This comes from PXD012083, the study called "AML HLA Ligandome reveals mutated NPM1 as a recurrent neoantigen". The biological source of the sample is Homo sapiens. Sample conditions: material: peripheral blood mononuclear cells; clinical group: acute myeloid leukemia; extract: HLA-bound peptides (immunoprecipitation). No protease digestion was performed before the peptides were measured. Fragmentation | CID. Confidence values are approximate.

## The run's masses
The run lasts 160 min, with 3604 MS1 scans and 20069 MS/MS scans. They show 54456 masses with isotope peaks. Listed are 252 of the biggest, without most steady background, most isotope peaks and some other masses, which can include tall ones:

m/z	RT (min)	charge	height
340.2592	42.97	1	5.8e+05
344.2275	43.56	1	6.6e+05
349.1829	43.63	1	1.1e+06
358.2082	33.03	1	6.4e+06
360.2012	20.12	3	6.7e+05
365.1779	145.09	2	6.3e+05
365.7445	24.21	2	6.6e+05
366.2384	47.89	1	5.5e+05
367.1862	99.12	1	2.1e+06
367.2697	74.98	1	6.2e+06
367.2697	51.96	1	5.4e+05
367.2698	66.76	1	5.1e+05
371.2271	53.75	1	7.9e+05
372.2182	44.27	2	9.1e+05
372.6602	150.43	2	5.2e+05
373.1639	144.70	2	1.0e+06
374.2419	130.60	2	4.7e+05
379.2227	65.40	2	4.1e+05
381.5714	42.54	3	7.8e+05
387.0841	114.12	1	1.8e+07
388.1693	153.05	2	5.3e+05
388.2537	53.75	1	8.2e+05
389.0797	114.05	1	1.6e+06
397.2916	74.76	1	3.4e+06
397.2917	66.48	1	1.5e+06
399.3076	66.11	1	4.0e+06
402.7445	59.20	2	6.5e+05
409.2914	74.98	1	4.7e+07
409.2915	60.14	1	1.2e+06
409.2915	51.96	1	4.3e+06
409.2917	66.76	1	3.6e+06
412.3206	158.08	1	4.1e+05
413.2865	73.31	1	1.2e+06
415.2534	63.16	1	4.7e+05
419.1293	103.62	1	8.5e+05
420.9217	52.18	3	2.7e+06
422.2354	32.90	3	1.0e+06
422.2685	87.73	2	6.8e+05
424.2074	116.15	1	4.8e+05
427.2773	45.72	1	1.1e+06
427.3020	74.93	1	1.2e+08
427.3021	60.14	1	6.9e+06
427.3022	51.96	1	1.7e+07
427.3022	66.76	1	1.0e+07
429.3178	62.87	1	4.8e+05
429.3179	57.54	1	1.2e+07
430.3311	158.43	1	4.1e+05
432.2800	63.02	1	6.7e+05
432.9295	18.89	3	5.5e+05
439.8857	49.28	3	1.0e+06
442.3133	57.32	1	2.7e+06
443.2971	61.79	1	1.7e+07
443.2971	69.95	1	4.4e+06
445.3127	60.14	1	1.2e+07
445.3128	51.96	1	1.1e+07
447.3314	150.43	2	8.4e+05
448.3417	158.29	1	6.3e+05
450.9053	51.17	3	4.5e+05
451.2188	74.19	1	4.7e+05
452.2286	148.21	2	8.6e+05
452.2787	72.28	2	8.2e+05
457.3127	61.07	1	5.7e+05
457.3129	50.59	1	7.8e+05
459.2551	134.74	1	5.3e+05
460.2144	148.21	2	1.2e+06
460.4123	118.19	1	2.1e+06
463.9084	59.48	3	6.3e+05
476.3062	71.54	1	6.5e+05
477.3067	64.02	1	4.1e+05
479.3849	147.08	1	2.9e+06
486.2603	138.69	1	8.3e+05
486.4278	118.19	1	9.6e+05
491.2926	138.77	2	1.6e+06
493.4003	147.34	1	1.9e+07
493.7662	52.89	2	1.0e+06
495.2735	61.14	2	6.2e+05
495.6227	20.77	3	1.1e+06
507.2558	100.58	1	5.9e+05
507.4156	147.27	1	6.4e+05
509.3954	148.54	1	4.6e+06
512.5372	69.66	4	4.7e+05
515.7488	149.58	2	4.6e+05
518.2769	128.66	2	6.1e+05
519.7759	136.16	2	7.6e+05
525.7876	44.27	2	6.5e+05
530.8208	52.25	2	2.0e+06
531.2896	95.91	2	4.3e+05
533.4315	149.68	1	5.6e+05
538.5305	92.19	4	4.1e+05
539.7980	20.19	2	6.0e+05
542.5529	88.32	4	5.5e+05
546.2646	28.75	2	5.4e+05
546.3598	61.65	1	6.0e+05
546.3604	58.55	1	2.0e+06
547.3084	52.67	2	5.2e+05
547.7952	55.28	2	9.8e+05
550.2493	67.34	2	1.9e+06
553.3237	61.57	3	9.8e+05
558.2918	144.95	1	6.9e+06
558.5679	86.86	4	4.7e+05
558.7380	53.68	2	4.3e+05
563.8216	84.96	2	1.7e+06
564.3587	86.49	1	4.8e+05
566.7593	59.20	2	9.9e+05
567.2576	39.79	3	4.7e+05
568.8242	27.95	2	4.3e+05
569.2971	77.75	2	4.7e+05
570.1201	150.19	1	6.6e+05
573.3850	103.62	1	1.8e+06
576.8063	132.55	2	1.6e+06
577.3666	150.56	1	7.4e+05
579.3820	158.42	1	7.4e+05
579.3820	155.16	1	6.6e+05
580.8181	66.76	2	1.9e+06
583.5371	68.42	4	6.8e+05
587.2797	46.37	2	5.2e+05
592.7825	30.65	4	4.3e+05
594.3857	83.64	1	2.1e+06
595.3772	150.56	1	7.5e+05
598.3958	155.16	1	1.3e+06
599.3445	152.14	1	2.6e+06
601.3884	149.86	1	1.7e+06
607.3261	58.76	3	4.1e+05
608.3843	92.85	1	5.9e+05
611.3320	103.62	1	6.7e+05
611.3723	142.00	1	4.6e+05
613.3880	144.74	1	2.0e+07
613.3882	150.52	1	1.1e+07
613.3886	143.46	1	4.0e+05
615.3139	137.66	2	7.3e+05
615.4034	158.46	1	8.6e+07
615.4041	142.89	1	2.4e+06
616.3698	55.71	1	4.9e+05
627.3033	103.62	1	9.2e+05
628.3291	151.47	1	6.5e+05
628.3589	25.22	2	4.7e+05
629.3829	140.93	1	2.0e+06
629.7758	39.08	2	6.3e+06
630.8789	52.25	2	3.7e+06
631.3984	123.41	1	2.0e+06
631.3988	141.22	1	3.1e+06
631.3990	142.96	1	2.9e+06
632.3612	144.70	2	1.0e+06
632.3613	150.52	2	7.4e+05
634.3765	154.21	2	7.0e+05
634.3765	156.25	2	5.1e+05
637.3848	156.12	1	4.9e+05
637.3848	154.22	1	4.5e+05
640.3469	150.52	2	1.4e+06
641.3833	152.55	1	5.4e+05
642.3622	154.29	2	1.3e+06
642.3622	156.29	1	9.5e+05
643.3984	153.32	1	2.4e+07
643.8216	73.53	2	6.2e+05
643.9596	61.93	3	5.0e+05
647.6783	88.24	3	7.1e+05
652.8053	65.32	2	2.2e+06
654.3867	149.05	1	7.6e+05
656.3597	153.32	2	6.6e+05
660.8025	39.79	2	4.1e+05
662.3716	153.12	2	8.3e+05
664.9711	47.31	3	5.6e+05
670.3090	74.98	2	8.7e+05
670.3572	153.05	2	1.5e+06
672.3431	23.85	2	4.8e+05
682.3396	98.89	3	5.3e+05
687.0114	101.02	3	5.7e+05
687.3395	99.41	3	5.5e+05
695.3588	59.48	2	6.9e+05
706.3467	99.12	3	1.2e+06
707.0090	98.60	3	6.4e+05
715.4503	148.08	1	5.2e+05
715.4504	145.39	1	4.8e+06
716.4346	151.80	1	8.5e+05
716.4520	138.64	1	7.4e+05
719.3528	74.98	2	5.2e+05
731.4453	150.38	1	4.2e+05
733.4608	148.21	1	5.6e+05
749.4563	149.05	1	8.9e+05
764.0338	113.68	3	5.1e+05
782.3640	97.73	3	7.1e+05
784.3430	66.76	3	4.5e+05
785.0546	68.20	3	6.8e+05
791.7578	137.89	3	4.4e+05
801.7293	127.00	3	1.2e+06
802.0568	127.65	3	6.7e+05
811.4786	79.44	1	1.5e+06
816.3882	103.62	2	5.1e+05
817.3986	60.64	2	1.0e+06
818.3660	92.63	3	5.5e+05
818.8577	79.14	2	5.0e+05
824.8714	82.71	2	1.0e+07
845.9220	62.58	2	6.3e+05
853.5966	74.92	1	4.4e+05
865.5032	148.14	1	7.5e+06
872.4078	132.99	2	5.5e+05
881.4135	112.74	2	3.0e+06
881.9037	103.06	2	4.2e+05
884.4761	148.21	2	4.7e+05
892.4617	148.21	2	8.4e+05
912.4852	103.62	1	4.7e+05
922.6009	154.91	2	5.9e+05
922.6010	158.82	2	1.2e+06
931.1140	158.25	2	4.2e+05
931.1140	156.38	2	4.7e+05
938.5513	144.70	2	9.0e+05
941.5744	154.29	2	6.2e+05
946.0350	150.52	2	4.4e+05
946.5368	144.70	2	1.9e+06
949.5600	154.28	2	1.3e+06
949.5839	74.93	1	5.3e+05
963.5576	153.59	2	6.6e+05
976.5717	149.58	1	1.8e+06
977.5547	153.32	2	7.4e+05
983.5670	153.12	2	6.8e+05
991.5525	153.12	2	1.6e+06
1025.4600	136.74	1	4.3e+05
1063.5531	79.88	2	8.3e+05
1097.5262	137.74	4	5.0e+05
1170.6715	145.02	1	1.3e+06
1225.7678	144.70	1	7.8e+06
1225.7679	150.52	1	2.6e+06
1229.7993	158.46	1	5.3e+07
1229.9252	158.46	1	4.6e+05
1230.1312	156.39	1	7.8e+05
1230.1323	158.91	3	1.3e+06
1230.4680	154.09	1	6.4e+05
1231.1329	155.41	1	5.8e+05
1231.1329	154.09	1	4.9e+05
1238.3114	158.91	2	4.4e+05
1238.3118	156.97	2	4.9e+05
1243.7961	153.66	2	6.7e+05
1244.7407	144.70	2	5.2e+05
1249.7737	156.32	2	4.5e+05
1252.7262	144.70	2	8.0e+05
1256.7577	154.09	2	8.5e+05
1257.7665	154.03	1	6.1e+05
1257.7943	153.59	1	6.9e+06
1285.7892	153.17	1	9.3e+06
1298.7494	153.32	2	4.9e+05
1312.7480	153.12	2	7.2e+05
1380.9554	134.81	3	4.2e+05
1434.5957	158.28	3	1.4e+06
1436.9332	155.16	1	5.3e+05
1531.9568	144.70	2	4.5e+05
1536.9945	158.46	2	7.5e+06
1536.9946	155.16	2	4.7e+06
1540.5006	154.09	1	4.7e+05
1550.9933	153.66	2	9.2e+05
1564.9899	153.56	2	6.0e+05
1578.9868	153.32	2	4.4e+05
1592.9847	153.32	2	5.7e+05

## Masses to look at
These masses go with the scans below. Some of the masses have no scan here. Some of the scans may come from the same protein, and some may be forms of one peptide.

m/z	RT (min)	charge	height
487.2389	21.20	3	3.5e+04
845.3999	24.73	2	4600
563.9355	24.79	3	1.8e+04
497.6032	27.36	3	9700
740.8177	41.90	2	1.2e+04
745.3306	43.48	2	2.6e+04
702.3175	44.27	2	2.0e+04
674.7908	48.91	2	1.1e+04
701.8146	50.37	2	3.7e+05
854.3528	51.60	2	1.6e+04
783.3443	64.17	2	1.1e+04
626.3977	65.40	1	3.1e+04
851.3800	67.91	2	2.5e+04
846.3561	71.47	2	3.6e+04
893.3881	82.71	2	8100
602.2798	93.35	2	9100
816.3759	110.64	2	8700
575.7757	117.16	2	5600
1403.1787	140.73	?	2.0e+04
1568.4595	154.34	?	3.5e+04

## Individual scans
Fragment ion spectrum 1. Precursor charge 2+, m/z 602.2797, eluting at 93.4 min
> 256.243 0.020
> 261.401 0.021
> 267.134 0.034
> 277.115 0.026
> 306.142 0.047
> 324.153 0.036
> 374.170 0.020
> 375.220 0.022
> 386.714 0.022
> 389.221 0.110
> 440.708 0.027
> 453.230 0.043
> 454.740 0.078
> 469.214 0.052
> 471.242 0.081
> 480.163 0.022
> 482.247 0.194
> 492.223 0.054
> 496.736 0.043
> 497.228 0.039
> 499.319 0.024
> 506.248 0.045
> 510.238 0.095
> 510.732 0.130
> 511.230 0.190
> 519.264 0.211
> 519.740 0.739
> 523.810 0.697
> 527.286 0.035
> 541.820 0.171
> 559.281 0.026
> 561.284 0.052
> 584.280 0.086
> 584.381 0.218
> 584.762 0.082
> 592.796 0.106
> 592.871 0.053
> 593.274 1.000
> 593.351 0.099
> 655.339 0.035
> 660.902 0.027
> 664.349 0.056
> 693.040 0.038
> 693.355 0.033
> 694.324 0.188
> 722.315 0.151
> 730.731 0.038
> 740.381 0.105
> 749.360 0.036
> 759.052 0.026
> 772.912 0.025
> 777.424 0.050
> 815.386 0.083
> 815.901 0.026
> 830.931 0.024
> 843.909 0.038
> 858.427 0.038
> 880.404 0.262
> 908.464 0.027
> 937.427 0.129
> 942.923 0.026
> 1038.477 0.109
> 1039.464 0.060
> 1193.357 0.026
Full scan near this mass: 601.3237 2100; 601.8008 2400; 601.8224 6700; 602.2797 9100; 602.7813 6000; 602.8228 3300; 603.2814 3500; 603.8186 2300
Fragment matches:
| m/z | ion |
|---|---|
| 267.13 | y2 |
| 324.15 | y3 |
| 510.24 | y4 |
| 722.32 | y6 |
| 482.25 | b4 |
| 694.32 | b6 |
| 880.40 | b7 |
| 440.71 | b7(2+) |
| 937.43 | b8 |
| 469.21 | b8(2+) |
| 1038.48 | b9 |
| 519.74 | b9(2+) |
| 306.14 | y3-H2O |
| 492.22 | y4-H2O |
| 561.28 | b5-H2O |
| 510.73 | b9-H2O(2+) |
| 511.23 | b9-NH3(2+) |
| 593.27 | parent-H2O(2+) |
Best candidate: RPNNPDWGTF
Certainty: almost certain
From: Fibrinogen alpha chain (FGA, P02671)

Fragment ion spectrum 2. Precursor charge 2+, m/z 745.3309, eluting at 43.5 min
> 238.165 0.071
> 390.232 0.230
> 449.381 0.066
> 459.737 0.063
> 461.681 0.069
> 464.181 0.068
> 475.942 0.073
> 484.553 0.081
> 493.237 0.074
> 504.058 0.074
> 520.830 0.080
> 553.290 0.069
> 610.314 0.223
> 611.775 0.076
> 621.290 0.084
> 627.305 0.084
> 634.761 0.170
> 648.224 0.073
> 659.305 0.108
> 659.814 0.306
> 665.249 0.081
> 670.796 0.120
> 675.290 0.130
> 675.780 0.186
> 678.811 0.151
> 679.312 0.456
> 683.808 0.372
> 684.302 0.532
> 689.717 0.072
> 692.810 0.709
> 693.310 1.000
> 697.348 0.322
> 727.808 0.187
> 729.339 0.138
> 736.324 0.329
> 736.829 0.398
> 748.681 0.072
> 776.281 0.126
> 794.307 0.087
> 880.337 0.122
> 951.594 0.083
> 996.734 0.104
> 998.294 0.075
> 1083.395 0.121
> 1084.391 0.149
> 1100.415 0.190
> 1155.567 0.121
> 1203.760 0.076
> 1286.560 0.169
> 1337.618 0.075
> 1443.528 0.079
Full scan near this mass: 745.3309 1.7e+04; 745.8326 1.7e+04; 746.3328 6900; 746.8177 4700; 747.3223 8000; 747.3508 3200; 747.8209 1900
Fragment matches:
| m/z | ion |
|---|---|
| 390.23 | y4 |
| 553.29 | y5 |
| 610.31 | y6 |
| 697.35 | y7 |
| 659.31 | y12(2+) |
| 665.25 | b6 |
| 880.34 | b8 |
| 1100.42 | b10 |
| 692.81 | b13(2+) |
| 648.22 | b6-NH3 |
| 776.28 | b7-NH3 |
| 1083.40 | b10-NH3 |
| 634.76 | b12-NH3(2+) |
| 683.81 | b13-H2O(2+) |
| 684.30 | b13-NH3(2+) |
| 736.32 | parent-H2O(2+) |
| 693.31 | b13(2+) iso1 |
| 736.83 | parent-H2O(2+) iso1 |
| 1084.39 | b10-NH3 iso1 |
Best candidate: GDYSNQQSGYGKVS
Certainty: almost certain
From: Heterogeneous nuclear ribonucleoprotein D0 (HNRNPD, Q14103)

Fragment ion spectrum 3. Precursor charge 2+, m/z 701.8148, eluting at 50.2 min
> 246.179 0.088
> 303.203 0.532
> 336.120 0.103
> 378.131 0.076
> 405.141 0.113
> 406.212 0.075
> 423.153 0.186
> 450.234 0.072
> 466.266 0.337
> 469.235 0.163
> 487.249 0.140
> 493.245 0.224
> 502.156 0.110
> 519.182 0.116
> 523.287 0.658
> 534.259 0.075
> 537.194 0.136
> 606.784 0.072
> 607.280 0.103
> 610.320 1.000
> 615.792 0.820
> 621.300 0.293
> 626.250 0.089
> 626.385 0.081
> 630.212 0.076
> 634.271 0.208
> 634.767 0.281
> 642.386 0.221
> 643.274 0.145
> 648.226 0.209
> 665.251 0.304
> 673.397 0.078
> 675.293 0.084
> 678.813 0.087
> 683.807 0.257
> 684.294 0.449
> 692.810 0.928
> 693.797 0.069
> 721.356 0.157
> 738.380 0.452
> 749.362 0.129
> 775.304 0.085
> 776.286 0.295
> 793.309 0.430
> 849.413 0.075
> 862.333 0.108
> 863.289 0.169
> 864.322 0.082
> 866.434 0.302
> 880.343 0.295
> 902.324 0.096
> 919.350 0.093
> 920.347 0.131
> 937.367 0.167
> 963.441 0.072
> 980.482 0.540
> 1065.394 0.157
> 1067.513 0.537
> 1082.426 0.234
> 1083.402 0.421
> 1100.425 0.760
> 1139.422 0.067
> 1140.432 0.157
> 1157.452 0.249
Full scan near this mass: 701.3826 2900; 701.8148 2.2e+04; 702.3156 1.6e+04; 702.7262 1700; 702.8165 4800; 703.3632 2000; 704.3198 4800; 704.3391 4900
Against scan 2, this peptide measures about 87.03 Da lighter. Recurring here: that scan's b6, b8 and b10. Shifted by that mass, divided by the ion's charge: scan 2's y4 to 303.20 (y3 here), y5 to 466.27 (y4 here), y6 to 523.29 (y5 here), y7 to 610.32 (y6 here), y12(2+) to 615.79 (y11(2+) here).
Fragment matches:
| m/z | ion |
|---|---|
| 246.18 | y2 |
| 303.20 | y3 |
| 466.27 | y4 |
| 523.29 | y5 |
| 610.32 | y6 |
| 738.38 | y7 |
| 866.43 | y8 |
| 980.48 | y9 |
| 1067.51 | y10 |
| 534.26 | y10(2+) |
| 615.79 | y11(2+) |
| 336.12 | b3 |
| 423.15 | b4 |
| 537.19 | b5 |
| 665.25 | b6 |
| 793.31 | b7 |
| 880.34 | b8 |
| 937.37 | b9 |
| 1100.43 | b10 |
| 1157.45 | b11 |
| 643.27 | b12(2+) |
| 721.36 | y7-NH3 |
| 849.41 | y8-NH3 |
| 963.44 | y9-NH3 |
| 606.78 | y11-H2O(2+) |
| 607.28 | y11-NH3(2+) |
| 405.14 | b4-H2O |
| 519.18 | b5-H2O |
| 648.23 | b6-NH3 |
| 775.30 | b7-H2O |
| 776.29 | b7-NH3 |
| 862.33 | b8-H2O |
| 919.35 | b9-H2O |
| 920.35 | b9-NH3 |
| 1082.43 | b10-H2O |
| 1083.40 | b10-NH3 |
| 1139.42 | b11-H2O |
| 1140.43 | b11-NH3 |
| 634.27 | b12-H2O(2+) |
| 634.77 | b12-NH3(2+) |
| 692.81 | parent-H2O(2+) |
| 406.21 | int. GYGK |
Best candidate: GDYSNQQSGYGKV
Certainty: almost certain
From: Heterogeneous nuclear ribonucleoprotein D0 (HNRNPD, Q14103)

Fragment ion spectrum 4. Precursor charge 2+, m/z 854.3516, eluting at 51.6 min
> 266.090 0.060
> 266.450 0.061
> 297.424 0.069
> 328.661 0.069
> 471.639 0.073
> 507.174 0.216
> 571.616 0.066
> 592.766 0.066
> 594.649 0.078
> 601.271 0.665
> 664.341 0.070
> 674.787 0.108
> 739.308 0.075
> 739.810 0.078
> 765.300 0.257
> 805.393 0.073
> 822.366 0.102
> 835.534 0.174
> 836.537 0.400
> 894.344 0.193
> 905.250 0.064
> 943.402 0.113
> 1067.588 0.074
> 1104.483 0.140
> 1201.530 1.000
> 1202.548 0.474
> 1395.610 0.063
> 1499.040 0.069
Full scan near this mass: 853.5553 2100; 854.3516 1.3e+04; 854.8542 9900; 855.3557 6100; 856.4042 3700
Fragment matches:
| m/z | ion |
|---|---|
| 765.30 | y7 |
| 894.34 | y8 |
| 1104.48 | y10 |
| 1201.53 | y11 |
| 601.27 | y11(2+) |
| 674.79 | y12(2+) |
| 739.31 | y13(2+) |
| 507.17 | b4 |
| 943.40 | b8 |
| 739.81 | y13(2+) iso1 |
Best candidate: TEEM(+15.99)PPLEGDDDTSR
Certainty: highly likely
From: Heat shock protein HSP 90-alpha (HSP90AA1, P07900) (or a close relative)

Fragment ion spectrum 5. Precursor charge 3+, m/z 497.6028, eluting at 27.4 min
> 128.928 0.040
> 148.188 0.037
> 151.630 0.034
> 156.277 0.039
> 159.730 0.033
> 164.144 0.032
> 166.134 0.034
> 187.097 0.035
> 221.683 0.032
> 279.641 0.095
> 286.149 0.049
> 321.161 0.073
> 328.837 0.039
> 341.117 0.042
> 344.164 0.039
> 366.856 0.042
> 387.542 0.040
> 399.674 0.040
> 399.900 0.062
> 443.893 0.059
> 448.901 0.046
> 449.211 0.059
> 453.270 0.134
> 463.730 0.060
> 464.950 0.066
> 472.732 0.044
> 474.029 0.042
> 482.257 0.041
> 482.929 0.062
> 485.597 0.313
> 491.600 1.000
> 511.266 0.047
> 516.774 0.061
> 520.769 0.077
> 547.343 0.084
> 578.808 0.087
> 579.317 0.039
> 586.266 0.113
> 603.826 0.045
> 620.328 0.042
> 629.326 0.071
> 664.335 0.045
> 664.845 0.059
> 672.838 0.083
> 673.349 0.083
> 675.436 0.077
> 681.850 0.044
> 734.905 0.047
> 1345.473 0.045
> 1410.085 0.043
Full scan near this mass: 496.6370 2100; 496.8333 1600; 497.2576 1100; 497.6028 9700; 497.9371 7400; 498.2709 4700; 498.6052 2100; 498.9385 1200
Fragment matches:
| m/z | ion |
|---|---|
| 547.34 | y5 |
| 675.44 | y6 |
| 453.27 | y8(2+) |
| 286.15 | b2 |
| 449.21 | b3 |
| 586.27 | b4 |
| 344.16 | b5(2+) |
| 472.73 | b7(2+) |
| 578.81 | b9(2+) |
| 629.33 | b10(2+) |
| 672.84 | b11(2+) |
| 399.67 | b6-H2O(2+) |
| 463.73 | b7-H2O(2+) |
| 520.77 | b8-NH3(2+) |
| 620.33 | b10-H2O(2+) |
| 664.34 | b11-NH3(2+) |
| 491.60 | parent-H2O(3+) |
Best candidate: REYHTEKLVTSK
Certainty: almost certain
From: Fibrinogen alpha chain (FGA, P02671)

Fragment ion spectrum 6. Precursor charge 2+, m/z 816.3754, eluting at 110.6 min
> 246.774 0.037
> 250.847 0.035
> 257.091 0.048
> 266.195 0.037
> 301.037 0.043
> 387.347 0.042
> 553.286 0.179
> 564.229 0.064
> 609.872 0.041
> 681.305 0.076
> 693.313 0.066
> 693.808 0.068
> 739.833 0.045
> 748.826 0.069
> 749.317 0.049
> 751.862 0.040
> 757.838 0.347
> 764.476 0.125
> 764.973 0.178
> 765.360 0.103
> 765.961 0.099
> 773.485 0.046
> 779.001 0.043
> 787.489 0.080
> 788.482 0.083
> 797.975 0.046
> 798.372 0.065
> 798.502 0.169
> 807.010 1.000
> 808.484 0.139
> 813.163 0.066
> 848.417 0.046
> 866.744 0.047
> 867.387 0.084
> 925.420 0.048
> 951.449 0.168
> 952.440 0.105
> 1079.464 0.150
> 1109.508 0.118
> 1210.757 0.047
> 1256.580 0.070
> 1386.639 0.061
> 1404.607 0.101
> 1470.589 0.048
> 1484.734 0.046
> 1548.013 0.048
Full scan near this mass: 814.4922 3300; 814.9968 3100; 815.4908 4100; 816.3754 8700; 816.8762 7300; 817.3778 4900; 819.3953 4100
Fragment matches:
| m/z | ion |
|---|---|
| 681.31 | y6 |
| 867.39 | y7 |
| 1079.46 | y9 |
| 1404.61 | y12 |
| 553.29 | b5 |
| 765.36 | b7 |
| 951.45 | b8 |
| 1109.51 | b10 |
| 1256.58 | b11 |
| 693.31 | b12(2+) |
| 757.84 | b13(2+) |
| 748.83 | b13-H2O(2+) |
| 749.32 | b13-NH3(2+) |
Best candidate: ARPNNPDWGTFEEV
Certainty: almost certain
From: Fibrinogen alpha chain (FGA, P02671)

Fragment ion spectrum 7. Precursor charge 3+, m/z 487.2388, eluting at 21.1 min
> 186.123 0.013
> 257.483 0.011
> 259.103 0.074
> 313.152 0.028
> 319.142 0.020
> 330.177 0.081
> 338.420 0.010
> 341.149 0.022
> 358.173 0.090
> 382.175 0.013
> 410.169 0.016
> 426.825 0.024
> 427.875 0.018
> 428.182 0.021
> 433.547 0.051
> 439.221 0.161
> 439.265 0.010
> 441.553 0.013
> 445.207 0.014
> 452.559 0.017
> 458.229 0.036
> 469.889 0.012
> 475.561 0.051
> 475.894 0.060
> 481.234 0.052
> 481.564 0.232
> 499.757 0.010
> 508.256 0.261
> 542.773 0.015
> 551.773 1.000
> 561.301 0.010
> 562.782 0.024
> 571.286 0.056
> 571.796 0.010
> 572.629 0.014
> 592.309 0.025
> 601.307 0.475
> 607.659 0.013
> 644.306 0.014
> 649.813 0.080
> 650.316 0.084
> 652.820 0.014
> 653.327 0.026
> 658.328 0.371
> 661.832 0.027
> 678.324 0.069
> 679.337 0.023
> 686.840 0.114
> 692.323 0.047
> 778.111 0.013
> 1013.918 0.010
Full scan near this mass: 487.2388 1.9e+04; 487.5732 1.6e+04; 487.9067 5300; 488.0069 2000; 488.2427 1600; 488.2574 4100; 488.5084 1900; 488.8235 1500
Fragment matches:
| m/z | ion |
|---|---|
| 319.14 | y2 |
| 508.26 | y8(2+) |
| 551.77 | y9(2+) |
| 601.31 | y10(2+) |
| 658.33 | y11(2+) |
| 439.22 | y11(3+) |
| 686.84 | y12(2+) |
| 458.23 | y12(3+) |
| 259.10 | b3 |
| 358.17 | b4 |
| 445.21 | b5 |
| 571.29 | b11(2+) |
| 652.82 | b12(2+) |
| 542.77 | y9-H2O(2+) |
| 649.81 | y11-NH3(2+) |
| 678.32 | y12-NH3(2+) |
| 341.15 | b4-NH3 |
| 428.18 | b5-NH3 |
| 644.31 | b12-NH3(2+) |
| 330.18 | a4 |
| 481.23 | parent-H2O(3+) |
| 481.56 | parent-NH3(3+) |
| 650.32 | y11-NH3(2+) iso1 |
Best candidate: SGNVSPGTRREYH
Certainty: almost certain
From: Fibrinogen alpha chain (FGA, P02671)

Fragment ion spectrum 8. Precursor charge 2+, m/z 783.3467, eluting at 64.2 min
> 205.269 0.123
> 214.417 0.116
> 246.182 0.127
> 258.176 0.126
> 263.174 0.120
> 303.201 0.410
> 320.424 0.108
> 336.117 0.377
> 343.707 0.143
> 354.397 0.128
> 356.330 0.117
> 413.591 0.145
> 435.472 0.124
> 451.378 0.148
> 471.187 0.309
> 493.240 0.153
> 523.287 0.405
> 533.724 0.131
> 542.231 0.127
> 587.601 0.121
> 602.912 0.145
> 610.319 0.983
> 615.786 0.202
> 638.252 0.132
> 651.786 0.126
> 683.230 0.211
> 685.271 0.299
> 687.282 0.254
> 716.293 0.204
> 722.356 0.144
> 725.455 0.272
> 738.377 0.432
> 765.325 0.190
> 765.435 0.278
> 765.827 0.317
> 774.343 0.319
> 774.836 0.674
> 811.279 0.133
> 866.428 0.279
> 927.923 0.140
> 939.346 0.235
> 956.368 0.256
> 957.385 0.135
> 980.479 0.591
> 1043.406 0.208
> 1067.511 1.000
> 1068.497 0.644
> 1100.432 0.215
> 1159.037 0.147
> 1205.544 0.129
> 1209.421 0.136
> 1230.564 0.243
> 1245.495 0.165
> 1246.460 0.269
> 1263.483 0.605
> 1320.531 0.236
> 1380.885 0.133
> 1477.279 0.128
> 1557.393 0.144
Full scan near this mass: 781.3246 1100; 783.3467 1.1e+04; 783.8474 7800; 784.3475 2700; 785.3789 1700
Against scan 3, the neutral mass is about 163.06 Da heavier. The peaks in common include that scan's y3, y5, y6, y7, y8, y9, y10 and y11(2+). Shifted by that mass: scan 3's b7 to 956.37 (b8 here), b8 to 1043.41 (b9 here), b9 to 1100.43 (b10 here), b10 to 1263.48 (b11 here), b11 to 1320.53 (b12 here).
Fragment matches:
| m/z | ion |
|---|---|
| 246.18 | y2 |
| 303.20 | y3 |
| 523.29 | y5 |
| 610.32 | y6 |
| 738.38 | y7 |
| 866.43 | y8 |
| 980.48 | y9 |
| 1067.51 | y10 |
| 1230.56 | y11 |
| 615.79 | y11(2+) |
| 336.12 | b3 |
| 956.37 | b8 |
| 1043.41 | b9 |
| 1100.43 | b10 |
| 1263.48 | b11 |
| 1320.53 | b12 |
| 683.23 | b6-NH3 |
| 811.28 | b7-NH3 |
| 939.35 | b8-NH3 |
| 1245.50 | b11-H2O |
| 1246.46 | b11-NH3 |
| 716.29 | b13-NH3(2+) |
| 774.34 | parent-H2O(2+) |
| 774.84 | parent-NH3(2+) |
Best candidate: YGDYSNQQSGYGKV
Certainty: almost certain
From: Heterogeneous nuclear ribonucleoprotein D0 (HNRNPD, Q14103)

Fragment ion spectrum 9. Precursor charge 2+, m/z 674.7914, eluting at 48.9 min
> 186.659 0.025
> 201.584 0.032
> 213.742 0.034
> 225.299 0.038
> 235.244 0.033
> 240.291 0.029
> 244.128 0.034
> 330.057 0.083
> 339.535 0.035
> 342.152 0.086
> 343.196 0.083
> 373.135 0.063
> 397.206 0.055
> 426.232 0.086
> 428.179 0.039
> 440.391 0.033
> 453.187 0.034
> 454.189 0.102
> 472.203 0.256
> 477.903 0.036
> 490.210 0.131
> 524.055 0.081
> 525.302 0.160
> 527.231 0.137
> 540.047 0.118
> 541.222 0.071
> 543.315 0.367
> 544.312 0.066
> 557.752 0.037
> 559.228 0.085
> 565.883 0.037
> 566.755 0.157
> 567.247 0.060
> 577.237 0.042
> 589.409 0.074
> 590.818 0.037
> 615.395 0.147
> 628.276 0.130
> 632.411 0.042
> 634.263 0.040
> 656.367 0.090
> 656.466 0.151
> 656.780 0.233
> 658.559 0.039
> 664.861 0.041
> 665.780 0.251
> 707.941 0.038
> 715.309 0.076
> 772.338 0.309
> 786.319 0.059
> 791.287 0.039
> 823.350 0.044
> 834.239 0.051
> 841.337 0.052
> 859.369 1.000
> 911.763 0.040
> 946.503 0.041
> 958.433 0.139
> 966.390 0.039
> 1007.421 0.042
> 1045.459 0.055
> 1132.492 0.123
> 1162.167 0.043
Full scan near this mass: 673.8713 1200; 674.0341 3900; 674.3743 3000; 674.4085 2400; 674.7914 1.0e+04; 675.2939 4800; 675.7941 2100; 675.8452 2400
Fragment matches:
| m/z | ion |
|---|---|
| 342.15 | y2 |
| 527.23 | y4 |
| 628.28 | y5 |
| 715.31 | y6 |
| 772.34 | y7 |
| 859.37 | y8 |
| 958.43 | y9 |
| 1045.46 | y10 |
| 1132.49 | y11 |
| 566.76 | y11(2+) |
| 490.21 | b5 |
| 577.24 | b6 |
| 634.26 | b7 |
| 1007.42 | b11 |
| 453.19 | y3-NH3 |
| 557.75 | y11-H2O(2+) |
| 373.14 | b4-H2O |
| 472.20 | b5-H2O |
| 559.23 | b6-H2O |
| 665.78 | parent-H2O(2+) |
| 244.13 | int. VSG |
Best candidate: SESSVSGSTGQWH
Certainty: almost certain
From: Fibrinogen alpha chain (FGA, P02671)

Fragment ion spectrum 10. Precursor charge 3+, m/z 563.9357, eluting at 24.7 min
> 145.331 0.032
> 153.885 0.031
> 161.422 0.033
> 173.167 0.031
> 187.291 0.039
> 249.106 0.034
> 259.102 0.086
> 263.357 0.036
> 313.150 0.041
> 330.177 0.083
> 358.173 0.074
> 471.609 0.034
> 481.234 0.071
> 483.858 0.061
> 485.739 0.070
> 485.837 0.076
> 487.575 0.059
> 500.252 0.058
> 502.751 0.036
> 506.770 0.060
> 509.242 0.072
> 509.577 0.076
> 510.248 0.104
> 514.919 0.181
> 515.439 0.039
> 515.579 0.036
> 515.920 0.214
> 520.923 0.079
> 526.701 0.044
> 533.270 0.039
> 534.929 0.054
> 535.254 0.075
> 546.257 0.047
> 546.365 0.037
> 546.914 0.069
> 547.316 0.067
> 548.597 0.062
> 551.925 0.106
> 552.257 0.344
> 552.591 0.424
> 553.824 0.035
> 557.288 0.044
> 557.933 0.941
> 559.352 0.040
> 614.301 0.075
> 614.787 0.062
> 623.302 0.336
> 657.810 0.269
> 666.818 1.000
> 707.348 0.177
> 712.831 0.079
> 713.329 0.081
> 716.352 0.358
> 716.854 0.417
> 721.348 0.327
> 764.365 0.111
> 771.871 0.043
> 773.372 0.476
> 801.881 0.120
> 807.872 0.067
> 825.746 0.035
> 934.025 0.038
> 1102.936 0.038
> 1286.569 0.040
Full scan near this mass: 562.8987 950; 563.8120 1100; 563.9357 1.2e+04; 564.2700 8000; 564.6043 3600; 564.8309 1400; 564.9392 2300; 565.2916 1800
Relative to scan 7, this peptide measures about 230.09 Da heavier. Shared peaks include scan 7's b3 and b4. Moved by the same mass, divided by the ion's charge: scan 7's y8(2+) to 623.30 (y10(2+) here), y9(2+) to 666.82 (y11(2+) here), y10(2+) to 716.35 (y12(2+) here), y11(2+) to 773.37 (y13(2+) here), y11(3+) to 515.92 (y13(3+) here).
Fragment matches:
| m/z | ion |
|---|---|
| 249.11 | y2 |
| 546.26 | y8(2+) |
| 623.30 | y10(2+) |
| 666.82 | y11(2+) |
| 716.35 | y12(2+) |
| 773.37 | y13(2+) |
| 515.92 | y13(3+) |
| 801.88 | y14(2+) |
| 259.10 | b3 |
| 358.17 | b4 |
| 506.77 | b10(2+) |
| 721.35 | b13(2+) |
| 771.87 | b14(2+) |
| 614.30 | y10-H2O(2+) |
| 614.79 | y10-NH3(2+) |
| 657.81 | y11-H2O(2+) |
| 707.35 | y12-H2O(2+) |
| 764.37 | y13-H2O(2+) |
| 712.83 | b13-NH3(2+) |
| 330.18 | a4 |
| 557.93 | parent-H2O(3+) |
| 713.33 | b13-NH3(2+) iso1 |
| 716.85 | y12(2+) iso1 |
Best candidate: SGNVSPGTRREYHTE
Certainty: almost certain
From: Fibrinogen alpha chain (FGA, P02671)

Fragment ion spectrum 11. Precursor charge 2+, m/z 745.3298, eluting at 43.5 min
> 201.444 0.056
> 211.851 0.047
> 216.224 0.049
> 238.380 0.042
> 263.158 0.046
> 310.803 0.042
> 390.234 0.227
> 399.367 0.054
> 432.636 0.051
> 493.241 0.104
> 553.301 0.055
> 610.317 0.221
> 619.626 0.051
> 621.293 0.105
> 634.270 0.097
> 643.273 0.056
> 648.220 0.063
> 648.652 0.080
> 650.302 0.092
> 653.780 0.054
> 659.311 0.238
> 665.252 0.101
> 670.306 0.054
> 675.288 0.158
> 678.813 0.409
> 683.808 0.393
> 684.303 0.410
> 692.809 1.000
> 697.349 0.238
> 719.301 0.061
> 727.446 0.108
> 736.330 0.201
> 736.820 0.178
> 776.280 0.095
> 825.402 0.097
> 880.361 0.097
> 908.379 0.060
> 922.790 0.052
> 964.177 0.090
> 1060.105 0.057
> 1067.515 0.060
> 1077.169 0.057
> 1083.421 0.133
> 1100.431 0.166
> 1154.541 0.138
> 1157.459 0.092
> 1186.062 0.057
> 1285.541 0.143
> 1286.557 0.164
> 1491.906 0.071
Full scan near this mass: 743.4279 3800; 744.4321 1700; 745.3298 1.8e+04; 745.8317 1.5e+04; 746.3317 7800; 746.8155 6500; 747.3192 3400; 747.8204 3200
Same precursor as scan 2 and at about the same time. Recurring here: that scan's b6, b10, b13(2+), y4, y5, y6, y7 and y12(2+).
Fragment matches:
| m/z | ion |
|---|---|
| 390.23 | y4 |
| 553.30 | y5 |
| 610.32 | y6 |
| 697.35 | y7 |
| 825.40 | y8 |
| 1067.52 | y10 |
| 1154.54 | y11 |
| 659.31 | y12(2+) |
| 665.25 | b6 |
| 1100.43 | b10 |
| 1157.46 | b11 |
| 1285.54 | b12 |
| 643.27 | b12(2+) |
| 692.81 | b13(2+) |
| 650.30 | y12-H2O(2+) |
| 648.22 | b6-NH3 |
| 776.28 | b7-NH3 |
| 634.27 | b12-H2O(2+) |
| 683.81 | b13-H2O(2+) |
| 684.30 | b13-NH3(2+) |
| 736.33 | parent-H2O(2+) |
| 736.82 | parent-NH3(2+) |
Best candidate: GDYSNQQSGYGKVS
Certainty: almost certain
From: Heterogeneous nuclear ribonucleoprotein D0 (HNRNPD, Q14103)

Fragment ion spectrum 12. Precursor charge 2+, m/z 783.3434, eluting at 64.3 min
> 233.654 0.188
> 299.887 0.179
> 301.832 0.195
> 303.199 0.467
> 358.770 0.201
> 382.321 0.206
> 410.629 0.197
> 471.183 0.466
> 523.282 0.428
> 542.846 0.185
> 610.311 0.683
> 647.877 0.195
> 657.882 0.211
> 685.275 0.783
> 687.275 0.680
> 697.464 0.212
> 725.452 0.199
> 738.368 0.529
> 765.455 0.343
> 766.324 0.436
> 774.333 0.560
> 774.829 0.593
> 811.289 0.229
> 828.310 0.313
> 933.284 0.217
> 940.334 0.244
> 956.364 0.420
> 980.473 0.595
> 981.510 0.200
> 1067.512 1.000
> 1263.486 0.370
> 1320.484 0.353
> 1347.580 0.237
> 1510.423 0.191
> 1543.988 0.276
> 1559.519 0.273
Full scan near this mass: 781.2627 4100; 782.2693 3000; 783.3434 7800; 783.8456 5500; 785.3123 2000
The same precursor as scan 8 and at about the same time. Shared peaks include scan 8's b8, b11, y3, y5, y6, y7, y9 and y10.
Fragment matches:
| m/z | ion |
|---|---|
| 303.20 | y3 |
| 523.28 | y5 |
| 610.31 | y6 |
| 738.37 | y7 |
| 980.47 | y9 |
| 1067.51 | y10 |
| 828.31 | b7 |
| 956.36 | b8 |
| 1263.49 | b11 |
| 1320.48 | b12 |
| 811.29 | b7-NH3 |
| 774.33 | parent-H2O(2+) |
| 774.83 | parent-NH3(2+) |
Best candidate: YGDYSNQQSGYGKV
Certainty: highly likely
From: Heterogeneous nuclear ribonucleoprotein D0 (HNRNPD, Q14103)

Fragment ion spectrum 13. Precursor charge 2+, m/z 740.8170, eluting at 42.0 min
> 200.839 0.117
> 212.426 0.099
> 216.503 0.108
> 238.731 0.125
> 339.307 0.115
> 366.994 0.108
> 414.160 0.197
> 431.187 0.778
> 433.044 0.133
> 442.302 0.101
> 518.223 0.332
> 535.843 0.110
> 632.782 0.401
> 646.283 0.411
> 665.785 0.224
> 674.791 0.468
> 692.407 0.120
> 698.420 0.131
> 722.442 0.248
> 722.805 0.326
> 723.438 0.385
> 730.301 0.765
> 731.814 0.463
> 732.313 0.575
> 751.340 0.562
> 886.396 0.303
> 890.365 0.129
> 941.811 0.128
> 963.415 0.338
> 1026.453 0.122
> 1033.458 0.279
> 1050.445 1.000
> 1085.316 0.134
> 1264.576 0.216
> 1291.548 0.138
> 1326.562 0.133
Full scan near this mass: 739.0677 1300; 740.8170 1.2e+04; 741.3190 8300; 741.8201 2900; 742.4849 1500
Fragment matches:
| m/z | ion |
|---|---|
| 431.19 | y5 |
| 518.22 | y6 |
| 730.30 | y8 |
| 886.40 | y9 |
| 1033.46 | y10 |
| 1264.58 | y13 |
| 632.78 | y13(2+) |
| 751.34 | b7 |
| 963.42 | b9 |
| 1050.45 | b10 |
| 1291.55 | b13 |
| 646.28 | b13(2+) |
| 674.79 | b14(2+) |
| 414.16 | y5-NH3 |
| 665.79 | b14-H2O(2+) |
| 731.81 | parent-H2O(2+) |
| 732.31 | parent-NH3(2+) |
Best candidate: SESGSFRPDSPGSGN
Certainty: almost certain
From: Fibrinogen alpha chain (FGA, P02671)

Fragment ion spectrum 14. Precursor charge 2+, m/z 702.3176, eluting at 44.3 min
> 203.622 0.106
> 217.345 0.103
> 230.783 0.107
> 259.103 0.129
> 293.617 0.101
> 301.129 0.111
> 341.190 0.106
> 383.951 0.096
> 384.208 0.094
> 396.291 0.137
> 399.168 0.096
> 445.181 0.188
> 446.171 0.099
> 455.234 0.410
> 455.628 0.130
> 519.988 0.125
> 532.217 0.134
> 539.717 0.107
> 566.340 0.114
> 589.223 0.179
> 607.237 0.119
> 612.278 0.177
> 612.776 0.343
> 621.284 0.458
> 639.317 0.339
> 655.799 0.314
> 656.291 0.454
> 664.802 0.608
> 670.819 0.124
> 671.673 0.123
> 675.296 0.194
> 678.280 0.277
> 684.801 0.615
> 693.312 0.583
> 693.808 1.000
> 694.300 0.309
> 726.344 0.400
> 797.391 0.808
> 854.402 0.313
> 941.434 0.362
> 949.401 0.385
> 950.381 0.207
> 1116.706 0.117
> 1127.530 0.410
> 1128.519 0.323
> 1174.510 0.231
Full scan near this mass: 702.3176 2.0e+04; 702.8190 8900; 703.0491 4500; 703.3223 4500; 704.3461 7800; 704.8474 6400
Fragment matches:
| m/z | ion |
|---|---|
| 607.24 | y6 |
| 678.28 | y7 |
| 949.40 | y10 |
| 341.19 | b3 |
| 455.23 | b4 |
| 639.32 | b6 |
| 726.34 | b7 |
| 797.39 | b8 |
| 854.40 | b9 |
| 941.43 | b10 |
| 1127.53 | b11 |
| 621.28 | b12(2+) |
| 664.80 | b13(2+) |
| 259.10 | y3-H2O |
| 445.18 | y4-H2O |
| 446.17 | y4-NH3 |
| 532.22 | y5-H2O |
| 589.22 | y6-H2O |
| 612.28 | b12-H2O(2+) |
| 612.78 | b12-NH3(2+) |
| 655.80 | b13-H2O(2+) |
| 656.29 | b13-NH3(2+) |
| 693.31 | parent-H2O(2+) |
| 693.81 | parent-NH3(2+) |
| 301.13 | int. WN |
Best candidate: SPRNPSSAGSWNSG
Certainty: almost certain
From: Fibrinogen alpha chain (FGA, P02671)

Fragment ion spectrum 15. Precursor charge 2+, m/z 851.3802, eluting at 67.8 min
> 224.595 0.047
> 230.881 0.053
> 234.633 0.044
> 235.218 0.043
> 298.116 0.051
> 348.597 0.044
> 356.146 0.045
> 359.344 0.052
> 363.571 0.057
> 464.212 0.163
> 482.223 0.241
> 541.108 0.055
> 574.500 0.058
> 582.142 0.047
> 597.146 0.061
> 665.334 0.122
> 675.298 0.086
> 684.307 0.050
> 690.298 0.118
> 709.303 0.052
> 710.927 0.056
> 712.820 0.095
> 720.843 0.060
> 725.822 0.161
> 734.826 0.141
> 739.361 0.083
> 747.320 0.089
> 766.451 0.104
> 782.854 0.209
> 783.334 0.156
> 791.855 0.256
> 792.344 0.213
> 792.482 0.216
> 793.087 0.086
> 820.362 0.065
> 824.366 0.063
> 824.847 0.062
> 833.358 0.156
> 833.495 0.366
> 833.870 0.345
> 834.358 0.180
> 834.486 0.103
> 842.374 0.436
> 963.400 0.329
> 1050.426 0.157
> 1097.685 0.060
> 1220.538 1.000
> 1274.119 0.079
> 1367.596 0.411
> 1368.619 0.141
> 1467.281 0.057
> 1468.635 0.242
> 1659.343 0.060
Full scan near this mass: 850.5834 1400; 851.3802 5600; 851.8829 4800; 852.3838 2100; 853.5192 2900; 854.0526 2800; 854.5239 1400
Fragment matches:
| m/z | ion |
|---|---|
| 482.22 | y4 |
| 739.36 | y7 |
| 690.30 | b6 |
| 747.32 | b7 |
| 834.36 | b8 |
| 963.40 | b9 |
| 1050.43 | b10 |
| 1220.54 | b12 |
| 1367.60 | b13 |
| 684.31 | b13(2+) |
| 1468.64 | b14 |
| 734.83 | b14(2+) |
| 791.86 | b15(2+) |
| 464.21 | y4-H2O |
| 675.30 | b13-H2O(2+) |
| 725.82 | b14-H2O(2+) |
| 782.85 | b15-H2O(2+) |
| 783.33 | b15-NH3(2+) |
| 842.37 | parent-H2O(2+) |
Best candidate: SETESRGSESGIFTNT
Certainty: almost certain
From: Fibrinogen alpha chain (FGA, P02671)

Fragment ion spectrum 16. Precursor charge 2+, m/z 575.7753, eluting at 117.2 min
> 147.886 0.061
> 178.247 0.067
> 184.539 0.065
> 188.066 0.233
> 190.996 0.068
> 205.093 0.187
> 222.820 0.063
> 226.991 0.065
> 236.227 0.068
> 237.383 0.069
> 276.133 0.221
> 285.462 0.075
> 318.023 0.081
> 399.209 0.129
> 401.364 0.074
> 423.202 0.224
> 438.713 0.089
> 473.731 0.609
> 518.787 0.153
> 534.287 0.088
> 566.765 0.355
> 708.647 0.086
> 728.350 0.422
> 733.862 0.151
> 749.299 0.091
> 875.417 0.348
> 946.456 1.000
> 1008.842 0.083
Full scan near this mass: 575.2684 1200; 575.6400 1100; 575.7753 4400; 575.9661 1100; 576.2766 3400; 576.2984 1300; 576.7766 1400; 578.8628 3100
Fragment matches:
| m/z | ion |
|---|---|
| 276.13 | y2 |
| 423.20 | y3 |
| 399.21 | b3 |
| 728.35 | b6 |
| 875.42 | b7 |
| 946.46 | b8 |
| 473.73 | b8(2+) |
| 566.77 | parent-H2O(2+) |
Best candidate: RQNPTMFAW
Certainty: almost certain
From: Paired box protein Pax-2 (PAX2, Q02962) (or a close relative)

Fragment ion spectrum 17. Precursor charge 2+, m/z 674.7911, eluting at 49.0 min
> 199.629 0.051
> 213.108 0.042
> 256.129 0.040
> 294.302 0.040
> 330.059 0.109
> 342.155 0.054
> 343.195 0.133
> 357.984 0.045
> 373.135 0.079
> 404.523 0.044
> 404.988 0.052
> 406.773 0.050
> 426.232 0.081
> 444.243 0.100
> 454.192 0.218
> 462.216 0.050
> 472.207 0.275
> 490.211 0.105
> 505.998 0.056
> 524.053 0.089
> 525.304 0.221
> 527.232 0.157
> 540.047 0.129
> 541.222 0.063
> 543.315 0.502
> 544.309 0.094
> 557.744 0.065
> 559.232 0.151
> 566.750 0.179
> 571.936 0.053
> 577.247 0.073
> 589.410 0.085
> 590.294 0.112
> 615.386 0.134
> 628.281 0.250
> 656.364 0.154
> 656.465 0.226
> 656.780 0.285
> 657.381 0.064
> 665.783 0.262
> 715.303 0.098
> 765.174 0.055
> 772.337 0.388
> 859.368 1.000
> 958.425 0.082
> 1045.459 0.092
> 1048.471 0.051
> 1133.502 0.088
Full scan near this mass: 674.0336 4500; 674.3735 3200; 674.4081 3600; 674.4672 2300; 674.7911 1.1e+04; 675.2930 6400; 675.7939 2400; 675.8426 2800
The same precursor as scan 9 and at about the same time. Recurring here: that scan's y4, y5, y6, y7, y8, y9, y10 and y11(2+).
Fragment matches:
| m/z | ion |
|---|---|
| 342.16 | y2 |
| 527.23 | y4 |
| 628.28 | y5 |
| 715.30 | y6 |
| 772.34 | y7 |
| 859.37 | y8 |
| 958.43 | y9 |
| 1045.46 | y10 |
| 566.75 | y11(2+) |
| 490.21 | b5 |
| 577.25 | b6 |
| 557.74 | y11-H2O(2+) |
| 373.14 | b4-H2O |
| 472.21 | b5-H2O |
| 559.23 | b6-H2O |
| 462.22 | a5 |
| 665.78 | parent-H2O(2+) |
Best candidate: SESSVSGSTGQWH
Certainty: almost certain
From: Fibrinogen alpha chain (FGA, P02671)

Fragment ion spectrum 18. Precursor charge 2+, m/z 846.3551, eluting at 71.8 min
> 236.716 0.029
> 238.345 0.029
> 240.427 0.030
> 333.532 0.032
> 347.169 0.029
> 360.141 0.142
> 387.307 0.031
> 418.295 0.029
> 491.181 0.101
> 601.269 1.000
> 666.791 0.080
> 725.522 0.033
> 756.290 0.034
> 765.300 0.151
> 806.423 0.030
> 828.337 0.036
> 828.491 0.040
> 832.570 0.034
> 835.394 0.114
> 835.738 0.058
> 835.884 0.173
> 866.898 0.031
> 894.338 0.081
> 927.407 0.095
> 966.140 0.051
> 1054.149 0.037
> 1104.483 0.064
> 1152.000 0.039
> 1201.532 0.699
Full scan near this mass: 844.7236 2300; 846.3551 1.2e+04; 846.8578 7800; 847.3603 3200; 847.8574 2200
Against scan 4, this peptide measures about 15.99 Da lighter. Shared peaks include that scan's y7, y8, y10, y11 and y11(2+). Shifted by that mass, divided by the ion's charge: scan 4's b4 to 491.18, b8 to 927.41, y12(2+) to 666.79.
Fragment matches:
| m/z | ion |
|---|---|
| 765.30 | y7 |
| 894.34 | y8 |
| 1104.48 | y10 |
| 1201.53 | y11 |
| 601.27 | y11(2+) |
| 666.79 | y12(2+) |
| 360.14 | b3 |
| 491.18 | b4 |
| 927.41 | b8 |
Best candidate: TEEMPPLEGDDDTSR
Certainty: highly likely
From: Heat shock protein HSP 90-alpha (HSP90AA1, P07900) (or a close relative)

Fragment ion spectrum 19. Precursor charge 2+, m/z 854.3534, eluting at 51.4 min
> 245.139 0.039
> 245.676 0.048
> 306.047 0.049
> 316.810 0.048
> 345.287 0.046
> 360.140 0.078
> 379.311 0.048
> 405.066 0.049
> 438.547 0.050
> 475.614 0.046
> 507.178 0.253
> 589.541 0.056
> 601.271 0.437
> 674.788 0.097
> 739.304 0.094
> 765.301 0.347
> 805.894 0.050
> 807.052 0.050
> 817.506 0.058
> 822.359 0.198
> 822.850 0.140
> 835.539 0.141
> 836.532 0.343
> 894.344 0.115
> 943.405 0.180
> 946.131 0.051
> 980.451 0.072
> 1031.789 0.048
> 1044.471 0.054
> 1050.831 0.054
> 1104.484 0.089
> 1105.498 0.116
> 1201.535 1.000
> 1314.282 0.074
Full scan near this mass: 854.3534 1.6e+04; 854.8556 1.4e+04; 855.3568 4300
The same precursor as scan 4 and at about the same time. Recurring here: that scan's b8, y7, y8, y10, y11, y11(2+), y12(2+) and y13(2+).
Fragment matches:
| m/z | ion |
|---|---|
| 765.30 | y7 |
| 894.34 | y8 |
| 1104.48 | y10 |
| 1201.54 | y11 |
| 601.27 | y11(2+) |
| 674.79 | y12(2+) |
| 739.30 | y13(2+) |
| 360.14 | b3 |
| 507.18 | b4 |
| 943.41 | b8 |
| 822.36 | parent-CH4SO(2+) |
Best candidate: TEEM(+15.99)PPLEGDDDTSR
Certainty: highly likely
From: Heat shock protein HSP 90-alpha (HSP90AA1, P07900) (or a close relative)

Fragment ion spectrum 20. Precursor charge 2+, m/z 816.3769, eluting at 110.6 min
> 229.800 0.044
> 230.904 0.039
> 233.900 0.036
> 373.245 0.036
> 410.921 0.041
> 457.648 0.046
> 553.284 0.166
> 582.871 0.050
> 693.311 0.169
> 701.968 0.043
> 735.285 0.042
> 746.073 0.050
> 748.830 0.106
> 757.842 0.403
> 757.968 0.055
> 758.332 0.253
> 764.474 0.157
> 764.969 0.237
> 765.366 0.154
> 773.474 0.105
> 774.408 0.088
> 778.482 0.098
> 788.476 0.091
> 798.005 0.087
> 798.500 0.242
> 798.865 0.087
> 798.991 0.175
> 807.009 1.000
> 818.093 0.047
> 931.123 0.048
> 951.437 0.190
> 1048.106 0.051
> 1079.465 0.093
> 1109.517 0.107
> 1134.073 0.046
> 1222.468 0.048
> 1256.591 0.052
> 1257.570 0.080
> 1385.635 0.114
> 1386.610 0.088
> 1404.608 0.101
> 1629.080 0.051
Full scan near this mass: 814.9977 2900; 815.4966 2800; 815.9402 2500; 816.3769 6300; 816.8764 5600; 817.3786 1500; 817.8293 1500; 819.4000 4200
The same precursor as scan 6 and at about the same time. Shared peaks include that scan's b7, b8, b10, b11, b12(2+), b13(2+), y9 and y12.
Fragment matches:
| m/z | ion |
|---|---|
| 1079.47 | y9 |
| 1404.61 | y12 |
| 553.28 | b5 |
| 765.37 | b7 |
| 951.44 | b8 |
| 1109.52 | b10 |
| 1256.59 | b11 |
| 1385.64 | b12 |
| 693.31 | b12(2+) |
| 757.84 | b13(2+) |
| 1386.61 | y12-H2O |
| 748.83 | b13-H2O(2+) |
Best candidate: ARPNNPDWGTFEEV
Certainty: almost certain
From: Fibrinogen alpha chain (FGA, P02671)

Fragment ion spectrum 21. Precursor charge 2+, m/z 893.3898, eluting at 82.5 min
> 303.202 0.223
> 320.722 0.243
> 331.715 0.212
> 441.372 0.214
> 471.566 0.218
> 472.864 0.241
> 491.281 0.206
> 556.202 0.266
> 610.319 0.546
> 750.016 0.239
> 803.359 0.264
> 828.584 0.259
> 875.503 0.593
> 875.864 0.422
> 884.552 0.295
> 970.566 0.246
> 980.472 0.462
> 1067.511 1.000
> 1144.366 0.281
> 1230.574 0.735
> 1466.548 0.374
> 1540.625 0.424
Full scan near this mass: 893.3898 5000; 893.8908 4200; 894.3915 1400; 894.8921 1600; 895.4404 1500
Compared with scan 8, the neutral mass is about 220.09 Da heavier. Recurring here: that scan's y3, y6, y9, y10 and y11. Shifted by that mass: that scan's b3 to 556.20 (b5 here).
Fragment matches:
| m/z | ion |
|---|---|
| 303.20 | y3 |
| 610.32 | y6 |
| 980.47 | y9 |
| 1067.51 | y10 |
| 1230.57 | y11 |
| 556.20 | b5 |
| 1466.55 | b13-NH3 |
Best candidate: YGYGDYSNQQSGYGKV
Certainty: highly likely
From: Heterogeneous nuclear ribonucleoprotein D0 (HNRNPD, Q14103)

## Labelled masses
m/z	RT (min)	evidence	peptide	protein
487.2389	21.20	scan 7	SGNVSPGTRREYH	FGA
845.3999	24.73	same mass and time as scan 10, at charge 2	SGNVSPGTRREYHTE	FGA
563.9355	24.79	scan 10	SGNVSPGTRREYHTE	FGA
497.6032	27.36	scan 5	REYHTEKLVTSK	FGA
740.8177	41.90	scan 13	SESGSFRPDSPGSGN	FGA
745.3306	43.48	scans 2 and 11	GDYSNQQSGYGKVS	HNRNPD
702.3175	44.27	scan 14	SPRNPSSAGSWNSG	FGA
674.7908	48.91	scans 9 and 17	SESSVSGSTGQWH	FGA
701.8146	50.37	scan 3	GDYSNQQSGYGKV	HNRNPD
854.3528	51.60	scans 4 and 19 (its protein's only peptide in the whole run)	TEEM(+15.99)PPLEGDDDTSR	HSP90AA1 (or a close relative) (rests on one peptide)
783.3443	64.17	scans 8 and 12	YGDYSNQQSGYGKV	HNRNPD
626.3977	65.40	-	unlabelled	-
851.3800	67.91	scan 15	SETESRGSESGIFTNT	FGA
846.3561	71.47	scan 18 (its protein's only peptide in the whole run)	TEEMPPLEGDDDTSR	HSP90AA1 (or a close relative) (rests on one peptide)
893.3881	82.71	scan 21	YGYGDYSNQQSGYGKV	HNRNPD
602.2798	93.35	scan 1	RPNNPDWGTF	FGA
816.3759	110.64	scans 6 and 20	ARPNNPDWGTFEEV	FGA
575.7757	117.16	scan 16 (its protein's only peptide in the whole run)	RQNPTMFAW	PAX2 (or a close relative) (rests on one peptide)
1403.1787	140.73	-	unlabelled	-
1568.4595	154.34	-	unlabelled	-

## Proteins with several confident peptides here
- Scans 1, 5, 6, 7, 9, 10, 13, 14, 15, 17 and 20: 9 peptides of Fibrinogen alpha chain (FGA, P02671). These scans cover residues 285-298, 375-437 and 542-557 of its 866 residues.
- Scans 2, 3, 8, 11, 12 and 21: 4 peptides of Heterogeneous nuclear ribonucleoprotein D0 (HNRNPD, Q14103). These scans cover residues 327-343 of its 355 residues.